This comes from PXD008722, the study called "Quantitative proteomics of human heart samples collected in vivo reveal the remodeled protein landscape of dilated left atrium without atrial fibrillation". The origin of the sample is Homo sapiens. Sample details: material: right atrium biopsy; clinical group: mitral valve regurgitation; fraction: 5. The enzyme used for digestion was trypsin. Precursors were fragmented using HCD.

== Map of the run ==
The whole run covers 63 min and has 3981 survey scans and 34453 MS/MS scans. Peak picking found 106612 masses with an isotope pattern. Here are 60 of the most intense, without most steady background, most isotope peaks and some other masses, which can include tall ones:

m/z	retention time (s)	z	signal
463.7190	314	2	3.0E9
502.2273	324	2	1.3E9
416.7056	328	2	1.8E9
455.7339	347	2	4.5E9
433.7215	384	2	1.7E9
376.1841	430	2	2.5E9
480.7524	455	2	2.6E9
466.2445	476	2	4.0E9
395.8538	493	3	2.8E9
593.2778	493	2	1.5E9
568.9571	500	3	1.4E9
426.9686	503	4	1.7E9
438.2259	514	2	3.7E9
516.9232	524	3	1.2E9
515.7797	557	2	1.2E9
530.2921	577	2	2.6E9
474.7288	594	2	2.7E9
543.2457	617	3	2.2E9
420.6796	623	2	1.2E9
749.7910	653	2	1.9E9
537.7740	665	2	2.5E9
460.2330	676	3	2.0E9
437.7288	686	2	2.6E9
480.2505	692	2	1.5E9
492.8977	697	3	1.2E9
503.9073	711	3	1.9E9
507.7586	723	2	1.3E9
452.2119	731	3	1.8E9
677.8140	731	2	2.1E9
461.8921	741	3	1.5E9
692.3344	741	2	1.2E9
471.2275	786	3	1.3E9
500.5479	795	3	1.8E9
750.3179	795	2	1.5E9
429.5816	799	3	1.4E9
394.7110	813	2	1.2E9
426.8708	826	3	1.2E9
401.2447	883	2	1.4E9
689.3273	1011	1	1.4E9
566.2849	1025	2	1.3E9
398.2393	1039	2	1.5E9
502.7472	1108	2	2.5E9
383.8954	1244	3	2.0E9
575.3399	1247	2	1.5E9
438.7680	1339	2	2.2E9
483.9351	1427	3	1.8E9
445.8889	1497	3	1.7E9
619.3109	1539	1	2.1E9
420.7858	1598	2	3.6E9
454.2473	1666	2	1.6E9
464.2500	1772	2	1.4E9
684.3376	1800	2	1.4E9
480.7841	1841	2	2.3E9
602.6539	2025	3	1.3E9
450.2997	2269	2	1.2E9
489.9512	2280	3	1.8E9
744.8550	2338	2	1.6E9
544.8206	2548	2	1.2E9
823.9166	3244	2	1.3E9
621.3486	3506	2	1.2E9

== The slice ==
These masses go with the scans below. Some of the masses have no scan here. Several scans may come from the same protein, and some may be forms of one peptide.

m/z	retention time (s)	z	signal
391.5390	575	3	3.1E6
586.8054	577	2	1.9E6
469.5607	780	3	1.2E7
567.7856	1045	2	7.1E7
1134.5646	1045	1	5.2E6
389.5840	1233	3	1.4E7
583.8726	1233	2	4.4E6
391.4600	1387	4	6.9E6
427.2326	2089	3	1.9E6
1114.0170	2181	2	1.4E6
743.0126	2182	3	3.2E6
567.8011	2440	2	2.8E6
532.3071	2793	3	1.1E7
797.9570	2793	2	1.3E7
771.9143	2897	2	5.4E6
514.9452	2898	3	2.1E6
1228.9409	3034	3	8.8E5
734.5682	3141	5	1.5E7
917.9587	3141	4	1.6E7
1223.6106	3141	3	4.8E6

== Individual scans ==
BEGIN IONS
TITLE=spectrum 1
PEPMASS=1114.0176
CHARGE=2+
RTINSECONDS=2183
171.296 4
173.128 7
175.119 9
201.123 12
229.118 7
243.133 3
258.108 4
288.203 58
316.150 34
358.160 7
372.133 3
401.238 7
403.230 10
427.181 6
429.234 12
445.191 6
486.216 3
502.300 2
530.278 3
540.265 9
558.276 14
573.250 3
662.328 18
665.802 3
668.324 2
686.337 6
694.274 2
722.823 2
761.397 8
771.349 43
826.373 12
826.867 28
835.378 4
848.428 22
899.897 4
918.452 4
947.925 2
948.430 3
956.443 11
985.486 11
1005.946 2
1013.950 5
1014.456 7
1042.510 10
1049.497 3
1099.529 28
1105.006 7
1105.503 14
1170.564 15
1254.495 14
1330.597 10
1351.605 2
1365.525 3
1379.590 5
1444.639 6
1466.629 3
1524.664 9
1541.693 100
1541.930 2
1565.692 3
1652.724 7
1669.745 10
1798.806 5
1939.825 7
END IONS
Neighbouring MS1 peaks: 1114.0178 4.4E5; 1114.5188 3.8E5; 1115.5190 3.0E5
ID: SIDLEQPNC(cam)AGGHSVC(cam)VDLR
Probability correct: 0.99
Assigned peaks: a2+ 173.128, y1+ 175.119, b2+ 201.123, int ID 229.118, int LE 243.133, int EQ 258.108, y2+ 288.203, b3+ 316.150, int DLE 358.160, int PNC(cam) 372.133, a4+ 401.238, y3+ 403.230, b4+ 429.234, int DLEQ 486.216, y4+ 502.300, a5+ 530.278, b5-H2O+ 540.265, b5+ 558.276, y5+ 662.328, y12++ 665.802, b6-H2O+ 668.324, b6+ 686.337, y13++ 722.823, y6+ 761.397, y14++ 771.349, y15-H2O++ 826.373, y15-NH3++ 826.867, y15++ 835.378, y7+ 848.428, y16++ 899.897, y17-NH3++ 947.925, y17-NH3++ iso1 948.430, y17++ 956.443, y8+ 985.486, y18++ 1013.950, y18++ iso1 1014.456, y9+ 1042.510, y10+ 1099.529, p-H2O++ 1105.006, p-NH3++ 1105.503, y11+ 1170.564, y12+ 1330.597, a13+ 1351.605, b13+ 1379.590, y13+ 1444.639, b14+ 1466.629, y14-NH3+ 1524.664, y14+ 1541.693, b15+ 1565.692, y15-NH3+ 1652.724, y15+ 1669.745, y16+ 1798.806, b18+ 1939.825

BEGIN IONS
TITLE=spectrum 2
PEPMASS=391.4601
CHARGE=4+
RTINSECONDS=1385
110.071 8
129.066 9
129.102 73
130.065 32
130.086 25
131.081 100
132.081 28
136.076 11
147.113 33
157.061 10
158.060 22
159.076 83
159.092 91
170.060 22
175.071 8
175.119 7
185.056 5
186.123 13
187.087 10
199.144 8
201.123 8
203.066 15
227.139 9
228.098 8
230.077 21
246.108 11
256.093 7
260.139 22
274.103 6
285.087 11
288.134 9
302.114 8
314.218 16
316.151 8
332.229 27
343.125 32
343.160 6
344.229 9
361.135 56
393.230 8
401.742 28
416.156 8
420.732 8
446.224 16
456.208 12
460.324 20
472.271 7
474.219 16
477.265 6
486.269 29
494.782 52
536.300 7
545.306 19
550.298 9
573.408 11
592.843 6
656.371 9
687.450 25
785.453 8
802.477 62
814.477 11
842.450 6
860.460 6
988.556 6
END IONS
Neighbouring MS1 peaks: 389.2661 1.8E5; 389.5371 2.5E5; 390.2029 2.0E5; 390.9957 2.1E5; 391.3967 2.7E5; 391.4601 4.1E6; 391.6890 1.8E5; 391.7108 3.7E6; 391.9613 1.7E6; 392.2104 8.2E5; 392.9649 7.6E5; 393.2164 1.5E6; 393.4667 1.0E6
ID: SASDLTWDNLKGKK
Probability correct: 0.99
Assigned peaks: y1-H2O+ 129.102, y1-NH3+ 130.086, a2+ 131.081, y1+ 147.113, b2+ 159.076, immonium W 159.092, int SD-CO 175.071, int SD-H2O 185.056, int KG 186.123, int SD 203.066, b3-H2O+ 228.098, int DN 230.077, b3+ 246.108, int ASD-H2O 256.093, int TW-CO 260.139, int ASD 274.103, int TW 288.134, int WD 302.114, y3-H2O+ 314.218, int SDL 316.151, y3+ 332.229, b4-H2O+ 343.125, int DNL 343.160, y6++ 344.229, b4+ 361.135, y7-NH3++ 393.230, y7++ 401.742, int WDN 416.156, a5+ 446.224, b5-H2O+ 456.208, y4+ 460.324, b5+ 474.219, y8-NH3++ 486.269, y8++ 494.782, y9-H2O++ 536.300, y9++ 545.306, y5+ 573.408, y10-H2O++ 592.843, y6+ 687.450, y7-NH3+ 785.453, y7+ 802.477, y8+ 988.556

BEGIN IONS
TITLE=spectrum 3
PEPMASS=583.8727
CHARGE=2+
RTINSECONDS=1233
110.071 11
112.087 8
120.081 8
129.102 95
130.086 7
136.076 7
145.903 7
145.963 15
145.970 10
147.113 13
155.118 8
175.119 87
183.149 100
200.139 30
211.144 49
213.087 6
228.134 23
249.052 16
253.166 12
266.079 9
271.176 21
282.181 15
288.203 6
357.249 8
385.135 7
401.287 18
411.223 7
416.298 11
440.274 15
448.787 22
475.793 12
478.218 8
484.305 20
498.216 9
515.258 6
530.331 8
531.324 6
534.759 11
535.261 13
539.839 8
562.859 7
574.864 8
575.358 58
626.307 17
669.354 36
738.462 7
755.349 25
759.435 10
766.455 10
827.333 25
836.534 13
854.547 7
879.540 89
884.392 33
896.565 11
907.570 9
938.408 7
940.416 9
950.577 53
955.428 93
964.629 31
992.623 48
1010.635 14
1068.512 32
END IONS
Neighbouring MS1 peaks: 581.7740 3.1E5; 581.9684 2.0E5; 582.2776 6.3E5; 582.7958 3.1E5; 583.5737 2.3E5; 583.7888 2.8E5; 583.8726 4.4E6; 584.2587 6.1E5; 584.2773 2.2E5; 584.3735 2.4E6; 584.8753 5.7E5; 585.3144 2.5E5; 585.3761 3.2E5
ID: AKAPLRELLR
Probability correct: 0.99
Assigned peaks: immonium R-NH3 112.087, y1+ 175.119, b2+ 200.139, b3-H2O+ 253.166, b3+ 271.176, int APL 282.181, y2+ 288.203, y3+ 401.287, b8++ 440.274, y7++ 448.787, y8-NH3++ 475.793, y8++ 484.305, y4+ 530.331, y9-NH3++ 539.839, p-H2O++ 574.864, p-NH3++ 575.358, a7+ 738.462, b7+ 766.455, b8+ 879.540, y7+ 896.565, y8-NH3+ 950.577, a9+ 964.629, b9+ 992.623

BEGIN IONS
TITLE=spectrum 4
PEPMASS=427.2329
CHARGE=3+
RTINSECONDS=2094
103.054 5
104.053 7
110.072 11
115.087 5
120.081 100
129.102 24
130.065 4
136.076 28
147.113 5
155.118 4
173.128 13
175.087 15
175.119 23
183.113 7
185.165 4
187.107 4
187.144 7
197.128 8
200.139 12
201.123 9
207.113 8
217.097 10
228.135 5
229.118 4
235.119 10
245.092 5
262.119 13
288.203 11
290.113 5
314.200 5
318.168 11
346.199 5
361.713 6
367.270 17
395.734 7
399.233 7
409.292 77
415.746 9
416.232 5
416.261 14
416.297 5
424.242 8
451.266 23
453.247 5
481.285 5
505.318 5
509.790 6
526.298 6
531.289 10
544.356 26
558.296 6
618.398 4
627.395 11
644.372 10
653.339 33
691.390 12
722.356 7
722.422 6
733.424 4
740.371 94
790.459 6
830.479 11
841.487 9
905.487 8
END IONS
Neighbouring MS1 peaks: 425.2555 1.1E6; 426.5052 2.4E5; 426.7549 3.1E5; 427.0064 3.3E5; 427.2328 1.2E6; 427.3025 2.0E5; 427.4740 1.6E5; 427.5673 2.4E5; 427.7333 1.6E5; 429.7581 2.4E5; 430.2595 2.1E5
ID: FNLDVM(ox)GALRK
Probability correct: 0.99
Assigned peaks: immonium M 104.053, immonium F 120.081, y1-H2O+ 129.102, y1+ 147.113, y3-NH3++ 200.139, b2-NH3+ 245.092, b2+ 262.119, y6-CH4SO++ 314.200, y6++ 346.199, y7++ 395.734, y3+ 416.297, y8++ 453.247, y9++ 509.790, y5+ 544.356, y6-CH4SO+ 627.395, y6+ 691.390, y7+ 790.459, y8-CH4SO+ 841.487, y8+ 905.487

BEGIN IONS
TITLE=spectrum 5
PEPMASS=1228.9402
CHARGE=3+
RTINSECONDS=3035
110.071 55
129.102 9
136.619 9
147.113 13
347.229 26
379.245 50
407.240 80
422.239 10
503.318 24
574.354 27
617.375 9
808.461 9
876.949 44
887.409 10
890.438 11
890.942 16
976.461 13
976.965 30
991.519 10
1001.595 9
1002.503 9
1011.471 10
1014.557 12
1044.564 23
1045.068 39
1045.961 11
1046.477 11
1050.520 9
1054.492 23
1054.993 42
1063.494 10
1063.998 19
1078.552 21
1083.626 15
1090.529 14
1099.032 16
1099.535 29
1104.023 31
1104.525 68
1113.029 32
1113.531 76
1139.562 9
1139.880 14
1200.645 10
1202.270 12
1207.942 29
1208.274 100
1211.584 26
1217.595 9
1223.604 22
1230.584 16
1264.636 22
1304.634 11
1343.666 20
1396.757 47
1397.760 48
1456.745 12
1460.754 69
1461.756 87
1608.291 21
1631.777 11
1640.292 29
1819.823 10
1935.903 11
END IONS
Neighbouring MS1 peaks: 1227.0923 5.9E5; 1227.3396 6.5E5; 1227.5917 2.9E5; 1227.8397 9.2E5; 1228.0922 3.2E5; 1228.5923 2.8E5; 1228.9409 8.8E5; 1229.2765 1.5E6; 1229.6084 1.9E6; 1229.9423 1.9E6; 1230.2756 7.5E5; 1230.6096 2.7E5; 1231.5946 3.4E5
ID: LGVHPLSC(cam)HGWVLGEHGDSSVPVWSGM(ox)NVAGVSLK
Probability correct: 0.90
Assigned peaks: immonium H 110.071, y1-H2O+ 129.102, y1+ 147.113, y3+ 347.229, a4+ 379.245, b4+ 407.240, y5+ 503.318, y6+ 574.354, b6+ 617.375, b16++ 890.438, b16++ iso1 890.942, b18++ 976.461, y10+ 991.519, y11-CH4SO+ 1014.557, b20-H2O++ 1054.492, b20-H2O++ iso1 1054.993, b20++ 1063.494, b20++ iso1 1063.998, y11+ 1078.552, b21-H2O++ 1104.023, b21-H2O++ iso1 1104.525, b21++ 1113.029, b21++ iso1 1113.531, y12+ 1264.636, b12+ 1343.666, y14-CH4SO+ 1396.757, y14-CH4SO+ iso1 1397.760, b13+ 1456.745, y14+ 1460.754, y14+ iso1 1461.756

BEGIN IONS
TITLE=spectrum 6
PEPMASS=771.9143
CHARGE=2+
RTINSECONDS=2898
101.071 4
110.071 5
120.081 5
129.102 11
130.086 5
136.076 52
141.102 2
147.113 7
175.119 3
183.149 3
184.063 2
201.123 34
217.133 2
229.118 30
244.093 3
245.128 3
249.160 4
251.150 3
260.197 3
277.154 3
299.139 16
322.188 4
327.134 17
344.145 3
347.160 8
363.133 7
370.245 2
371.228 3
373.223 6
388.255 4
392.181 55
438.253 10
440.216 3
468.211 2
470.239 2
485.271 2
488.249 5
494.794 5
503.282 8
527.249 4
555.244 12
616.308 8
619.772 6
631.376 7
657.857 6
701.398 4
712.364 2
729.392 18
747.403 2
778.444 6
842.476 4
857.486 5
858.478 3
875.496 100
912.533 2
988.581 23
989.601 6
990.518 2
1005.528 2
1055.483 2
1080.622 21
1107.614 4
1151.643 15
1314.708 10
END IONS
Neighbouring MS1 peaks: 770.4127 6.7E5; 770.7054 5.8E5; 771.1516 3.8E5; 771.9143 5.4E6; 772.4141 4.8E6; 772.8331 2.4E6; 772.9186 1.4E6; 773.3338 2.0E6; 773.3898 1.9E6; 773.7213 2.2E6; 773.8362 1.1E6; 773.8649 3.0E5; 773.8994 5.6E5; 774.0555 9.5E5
ID: DIYYLPFKDQLK
Probability correct: 0.99
Assigned peaks: immonium Q 101.071, immonium F 120.081, y1-H2O+ 129.102, y1-NH3+ 130.086, immonium Y 136.076, y1+ 147.113, a2+ 201.123, int PF-CO 217.133, b2+ 229.118, int DQ 244.093, int PF 245.128, int IY-CO 249.160, y2+ 260.197, int IY 277.154, int YY-CO 299.139, int YY 327.134, y3-H2O+ 370.245, y3-NH3+ 371.228, int PFK 373.223, y3+ 388.255, b3+ 392.181, y7++ 438.253, int IYY 440.216, y4-H2O+ 485.271, int PFKD 488.249, y8++ 494.794, y4+ 503.282, a4+ 527.249, b4+ 555.244, int PFKDQ 616.308, y5+ 631.376, y10++ 657.857, int PFKDQL 729.392, y6+ 778.444, y7-H2O+ 857.486, y7-NH3+ 858.478, y7+ 875.496, y8+ 988.581, y9+ 1151.643, y10+ 1314.708

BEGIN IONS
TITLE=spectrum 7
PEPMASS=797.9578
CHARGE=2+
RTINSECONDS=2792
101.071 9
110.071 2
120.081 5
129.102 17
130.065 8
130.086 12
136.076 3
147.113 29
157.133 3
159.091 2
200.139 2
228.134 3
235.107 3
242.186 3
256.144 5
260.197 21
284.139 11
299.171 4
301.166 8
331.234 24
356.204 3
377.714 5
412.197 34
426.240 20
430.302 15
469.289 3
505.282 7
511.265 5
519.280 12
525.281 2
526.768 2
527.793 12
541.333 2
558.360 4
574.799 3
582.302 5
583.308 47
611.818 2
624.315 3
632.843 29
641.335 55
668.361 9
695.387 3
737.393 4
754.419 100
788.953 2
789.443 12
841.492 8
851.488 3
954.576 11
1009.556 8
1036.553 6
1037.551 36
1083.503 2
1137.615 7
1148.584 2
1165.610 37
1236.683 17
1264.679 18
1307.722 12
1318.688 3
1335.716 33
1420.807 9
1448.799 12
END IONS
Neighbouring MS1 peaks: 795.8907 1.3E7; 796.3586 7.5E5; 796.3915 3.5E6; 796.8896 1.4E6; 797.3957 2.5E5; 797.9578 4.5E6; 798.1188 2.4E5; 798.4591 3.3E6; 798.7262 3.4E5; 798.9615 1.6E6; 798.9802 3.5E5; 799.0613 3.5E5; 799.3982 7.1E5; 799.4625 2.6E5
ID: RAQLGDLPWQVAIK
Probability correct: 0.99
Assigned peaks: immonium Q 101.071, y1-H2O+ 129.102, y1-NH3+ 130.086, y1+ 147.113, immonium W 159.091, int QV-CO 200.139, int QV 228.134, y2-H2O+ 242.186, int PW-CO 256.144, y2+ 260.197, int PW 284.139, int QLG 299.171, y3+ 331.234, b3+ 356.204, b7++ 377.714, int PWQ 412.197, b8++ 426.240, y4+ 430.302, b4+ 469.289, int PWQV 511.265, b9++ 519.280, int LPWQ 525.281, y5-NH3+ 541.333, y5+ 558.360, b10-NH3++ 574.799, int PWQVA 582.302, b10++ 583.308, b6-NH3+ 624.315, b11++ 632.843, b6+ 641.335, b12++ 668.361, int PWQVAI 695.387, b7-NH3+ 737.393, b7+ 754.419, p-H2O++ 788.953, p-NH3++ 789.443, y7+ 841.492, y8+ 954.576, a9+ 1009.556, b9+ 1037.551, a10+ 1137.615, b10-NH3+ 1148.584, b10+ 1165.610, a11+ 1236.683, b11+ 1264.679, a12+ 1307.722, b12-NH3+ 1318.688, b12+ 1335.716, a13+ 1420.807, b13+ 1448.799

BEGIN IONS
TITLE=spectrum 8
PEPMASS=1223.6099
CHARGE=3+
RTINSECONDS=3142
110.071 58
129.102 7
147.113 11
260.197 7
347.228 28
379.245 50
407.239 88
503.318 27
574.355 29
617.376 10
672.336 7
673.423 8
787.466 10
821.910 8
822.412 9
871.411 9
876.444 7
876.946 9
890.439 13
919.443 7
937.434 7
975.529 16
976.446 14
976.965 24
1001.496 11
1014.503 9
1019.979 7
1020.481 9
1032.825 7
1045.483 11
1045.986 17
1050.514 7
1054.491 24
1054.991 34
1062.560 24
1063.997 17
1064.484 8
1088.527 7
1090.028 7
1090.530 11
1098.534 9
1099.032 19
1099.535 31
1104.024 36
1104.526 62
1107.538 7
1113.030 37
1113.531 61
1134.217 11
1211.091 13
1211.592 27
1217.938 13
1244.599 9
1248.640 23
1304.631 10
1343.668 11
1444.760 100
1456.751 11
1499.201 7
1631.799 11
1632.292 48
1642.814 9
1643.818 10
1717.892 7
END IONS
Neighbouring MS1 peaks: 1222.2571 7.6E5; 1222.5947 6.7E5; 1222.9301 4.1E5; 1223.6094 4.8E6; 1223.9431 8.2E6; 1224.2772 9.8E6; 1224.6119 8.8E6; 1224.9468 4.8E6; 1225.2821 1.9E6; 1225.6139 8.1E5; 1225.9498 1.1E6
Against scan 5, the neutral mass is about 15.99 Da lighter. The peaks in common include that scan's b12+, b13+, b16++, b21++, y1+, y3+, y5+ and y6+. Moved by the same mass: that scan's y10+ to 975.529, y11+ to 1062.560, y12+ to 1248.640, y14+ to 1444.760.
ID: LGVHPLSC(cam)HGWVLGEHGDSSVPVWSGMNVAGVSLK
Probability correct: 0.99
Assigned peaks: immonium H 110.071, y1-H2O+ 129.102, y1+ 147.113, y2+ 260.197, y3+ 347.228, a4+ 379.245, b4+ 407.239, y5+ 503.318, y6+ 574.355, b6+ 617.376, b12++ 672.336, y7+ 673.423, y8+ 787.466, b15++ 821.910, b15++ iso1 822.412, b16++ 890.439, y10+ 975.529, b9+ 1001.496, b19++ 1019.979, b19++ iso1 1020.481, b20-H2O++ 1054.491, b20-H2O++ iso1 1054.991, y11+ 1062.560, b21-H2O++ 1104.024, b21-H2O++ iso1 1104.526, b21++ 1113.030, b21++ iso1 1113.531, b23++ 1211.091, b23++ iso1 1211.592, p-NH3+++ 1217.938, b11+ 1244.599, y12+ 1248.640, b12+ 1343.668, y14+ 1444.760, b13+ 1456.751, y31++ 1631.799, b15+ 1642.814, b15+ iso1 1643.818, y17+ 1717.892

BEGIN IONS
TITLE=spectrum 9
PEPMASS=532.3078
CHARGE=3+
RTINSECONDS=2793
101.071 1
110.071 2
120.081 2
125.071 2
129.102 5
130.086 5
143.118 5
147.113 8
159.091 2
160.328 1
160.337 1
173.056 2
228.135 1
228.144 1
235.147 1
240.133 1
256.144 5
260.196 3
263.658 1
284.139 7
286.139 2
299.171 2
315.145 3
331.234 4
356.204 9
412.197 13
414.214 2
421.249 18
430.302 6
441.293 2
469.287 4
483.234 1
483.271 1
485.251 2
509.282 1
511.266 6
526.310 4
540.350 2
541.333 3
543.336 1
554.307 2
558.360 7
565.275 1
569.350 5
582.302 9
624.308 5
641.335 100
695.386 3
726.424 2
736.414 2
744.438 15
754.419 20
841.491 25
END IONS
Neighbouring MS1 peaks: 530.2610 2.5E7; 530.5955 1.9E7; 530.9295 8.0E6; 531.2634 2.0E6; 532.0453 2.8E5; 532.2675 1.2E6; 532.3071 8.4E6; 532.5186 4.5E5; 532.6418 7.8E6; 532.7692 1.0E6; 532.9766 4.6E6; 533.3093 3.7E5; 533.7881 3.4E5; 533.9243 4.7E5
Same neutral mass as scan 7, at another charge and at about the same time. Shared peaks include scan 7's b6+, b7+, y1+, y2+, y3+, y4+, y5+ and y7+.
ID: RAQLGDLPWQVAIK
Probability correct: 0.99
Assigned peaks: immonium Q 101.071, y1-H2O+ 129.102, y1-NH3+ 130.086, y1+ 147.113, immonium W 159.091, int GD 173.056, int QV 228.135, b2+ 228.144, b4++ 235.147, int PW-CO 256.144, y2+ 260.196, b5++ 263.658, int PW 284.139, int LGD 286.139, int QLG 299.171, int WQ 315.145, y3+ 331.234, b3+ 356.204, int PWQ 412.197, int WQV 414.214, y7++ 421.249, y4+ 430.302, a4+ 441.293, b4+ 469.287, int WQVA 485.251, b5-NH3+ 509.282, int PWQV 511.266, b5+ 526.310, y5-NH3+ 541.333, y5+ 558.360, int PWQVA 582.302, b6-NH3+ 624.308, b6+ 641.335, int PWQVAI 695.386, a7+ 726.424, b7-H2O+ 736.414, y6+ 744.438, b7+ 754.419, y7+ 841.491

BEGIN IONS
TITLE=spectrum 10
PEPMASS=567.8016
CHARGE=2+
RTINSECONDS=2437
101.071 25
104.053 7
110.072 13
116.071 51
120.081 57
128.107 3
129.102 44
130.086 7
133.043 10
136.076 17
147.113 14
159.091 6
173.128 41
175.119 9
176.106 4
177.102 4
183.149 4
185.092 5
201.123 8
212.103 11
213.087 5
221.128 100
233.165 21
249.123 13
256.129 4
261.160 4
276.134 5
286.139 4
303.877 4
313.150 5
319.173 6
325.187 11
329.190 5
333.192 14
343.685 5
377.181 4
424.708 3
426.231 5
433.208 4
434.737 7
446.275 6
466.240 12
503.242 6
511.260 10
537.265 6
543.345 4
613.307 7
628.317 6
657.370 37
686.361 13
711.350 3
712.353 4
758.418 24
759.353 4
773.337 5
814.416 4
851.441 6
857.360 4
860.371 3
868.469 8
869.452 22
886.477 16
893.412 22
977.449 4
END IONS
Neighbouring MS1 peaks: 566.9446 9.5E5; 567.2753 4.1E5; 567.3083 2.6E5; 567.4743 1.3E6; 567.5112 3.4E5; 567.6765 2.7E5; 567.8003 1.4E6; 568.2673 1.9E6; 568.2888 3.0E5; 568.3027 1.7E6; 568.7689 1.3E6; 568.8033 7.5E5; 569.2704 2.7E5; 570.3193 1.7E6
ID: TFQTPNLWK
Probability correct: 0.99
Assigned peaks: immonium Q 101.071, immonium F 120.081, y1-H2O+ 129.102, y1-NH3+ 130.086, y1+ 147.113, immonium W 159.091, int PN 212.103, a2+ 221.128, b2+ 249.123, int FQ 276.134, int TPN 313.150, int PNL 325.187, y5++ 329.190, y2+ 333.192, b3+ 377.181, int TPNL 426.231, y7-H2O++ 434.737, y3+ 446.275, y5+ 657.370, y6+ 758.418, y7-H2O+ 868.469, y7-NH3+ 869.452, y7+ 886.477

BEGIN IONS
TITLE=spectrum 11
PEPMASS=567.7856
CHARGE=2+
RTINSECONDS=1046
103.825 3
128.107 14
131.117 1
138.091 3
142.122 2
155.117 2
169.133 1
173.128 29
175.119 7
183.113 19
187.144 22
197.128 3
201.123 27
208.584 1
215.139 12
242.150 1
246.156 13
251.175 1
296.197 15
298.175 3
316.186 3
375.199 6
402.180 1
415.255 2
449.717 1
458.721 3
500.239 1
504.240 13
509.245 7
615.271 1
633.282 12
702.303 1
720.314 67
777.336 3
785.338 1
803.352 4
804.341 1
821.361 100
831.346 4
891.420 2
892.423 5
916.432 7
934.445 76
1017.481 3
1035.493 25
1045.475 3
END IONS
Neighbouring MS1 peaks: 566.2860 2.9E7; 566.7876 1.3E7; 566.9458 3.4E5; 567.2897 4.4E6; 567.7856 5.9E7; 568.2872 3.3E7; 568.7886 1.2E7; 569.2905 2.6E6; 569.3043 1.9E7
ID: VTLTSEEEAR
Probability correct: 0.99
Assigned peaks: a2+ 173.128, y1+ 175.119, b2-H2O+ 183.113, int TL-CO 187.144, int TL-H2O 197.128, b2+ 201.123, int TL 215.139, y2+ 246.156, b3-H2O+ 296.197, int TLT-H2O 298.175, int TLT 316.186, y3+ 375.199, y7-H2O++ 402.180, b4+ 415.255, y8-H2O++ 458.721, y4+ 504.240, y9-H2O++ 509.245, y5-H2O+ 615.271, y5+ 633.282, y6-H2O+ 702.303, y6+ 720.314, y7-H2O+ 803.352, y7-NH3+ 804.341, y7+ 821.361, y8-H2O+ 916.432, y8+ 934.445, y9-H2O+ 1017.481, y9+ 1035.493

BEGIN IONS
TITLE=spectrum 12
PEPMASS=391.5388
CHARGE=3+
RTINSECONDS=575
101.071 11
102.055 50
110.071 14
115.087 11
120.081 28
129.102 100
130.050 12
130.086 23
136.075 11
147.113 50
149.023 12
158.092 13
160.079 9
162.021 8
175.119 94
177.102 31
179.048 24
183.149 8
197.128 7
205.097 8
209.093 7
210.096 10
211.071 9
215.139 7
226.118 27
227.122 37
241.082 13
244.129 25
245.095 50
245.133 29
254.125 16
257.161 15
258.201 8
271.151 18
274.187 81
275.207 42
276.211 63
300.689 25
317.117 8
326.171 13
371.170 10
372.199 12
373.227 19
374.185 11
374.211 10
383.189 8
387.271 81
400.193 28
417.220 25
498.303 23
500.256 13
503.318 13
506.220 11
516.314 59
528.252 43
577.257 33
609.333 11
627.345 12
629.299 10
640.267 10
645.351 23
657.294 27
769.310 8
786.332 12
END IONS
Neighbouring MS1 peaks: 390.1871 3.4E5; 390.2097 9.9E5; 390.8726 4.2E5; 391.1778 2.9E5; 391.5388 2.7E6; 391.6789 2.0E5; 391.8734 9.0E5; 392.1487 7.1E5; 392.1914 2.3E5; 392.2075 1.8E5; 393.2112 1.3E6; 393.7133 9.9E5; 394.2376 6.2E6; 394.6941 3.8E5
ID: NREQEEIVR
Probability correct: 0.99
Assigned peaks: immonium Q 101.071, immonium E 102.055, y1-NH3+ 158.092, y1+ 175.119, b2-NH3+ 254.125, y2-NH3+ 257.161, b2+ 271.151, y2+ 274.187, a3+ 372.199, y3+ 387.271, b3+ 400.193, y4-H2O+ 498.303, a4+ 500.256, y4+ 516.314, b4+ 528.252, y5-H2O+ 627.345, a5+ 629.299, b5-NH3+ 640.267, y5+ 645.351, b5+ 657.294, b6-NH3+ 769.310, b6+ 786.332

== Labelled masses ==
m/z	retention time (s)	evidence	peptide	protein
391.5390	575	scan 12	NREQEEIVR	ITSN2
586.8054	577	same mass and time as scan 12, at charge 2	NREQEEIVR	ITSN2
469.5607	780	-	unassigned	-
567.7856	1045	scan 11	VTLTSEEEAR	LDHA
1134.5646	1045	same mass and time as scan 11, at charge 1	VTLTSEEEAR	LDHA
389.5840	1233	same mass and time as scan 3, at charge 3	AKAPLRELLR	ILK
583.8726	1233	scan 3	AKAPLRELLR	ILK
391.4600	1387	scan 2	SASDLTWDNLKGKK	TF
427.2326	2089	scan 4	FNLDVM(ox)GALRK	ITGA7
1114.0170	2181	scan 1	SIDLEQPNC(cam)AGGHSVC(cam)VDLR	ITGA7
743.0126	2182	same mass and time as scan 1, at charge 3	SIDLEQPNC(cam)AGGHSVC(cam)VDLR	ITGA7
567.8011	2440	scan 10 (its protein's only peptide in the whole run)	TFQTPNLWK	NMNAT3 (rests on one peptide)
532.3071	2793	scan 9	RAQLGDLPWQVAIK	CFI
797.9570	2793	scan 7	RAQLGDLPWQVAIK	CFI
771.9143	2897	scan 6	DIYYLPFKDQLK	VWA8
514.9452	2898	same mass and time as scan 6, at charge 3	DIYYLPFKDQLK	VWA8
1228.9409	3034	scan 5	LGVHPLSC(cam)HGWVLGEHGDSSVPVWSGM(ox)NVAGVSLK	LDHA
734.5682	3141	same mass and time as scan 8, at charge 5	LGVHPLSC(cam)HGWVLGEHGDSSVPVWSGMNVAGVSLK	LDHA
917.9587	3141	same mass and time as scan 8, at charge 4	LGVHPLSC(cam)HGWVLGEHGDSSVPVWSGMNVAGVSLK	LDHA
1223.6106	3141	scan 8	LGVHPLSC(cam)HGWVLGEHGDSSVPVWSGMNVAGVSLK	LDHA

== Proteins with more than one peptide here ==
- Scans 1 and 4: 2 peptides of Integrin alpha-7 (ITGA7, Q13683). These scans cover residues 34-44 and 531-550 of its 1181 residues.
- Scans 5, 8 and 11: 2 peptides of L-lactate dehydrogenase A chain (LDHA, P00338). These scans cover residues 178-212 and 306-315 of its 332 residues.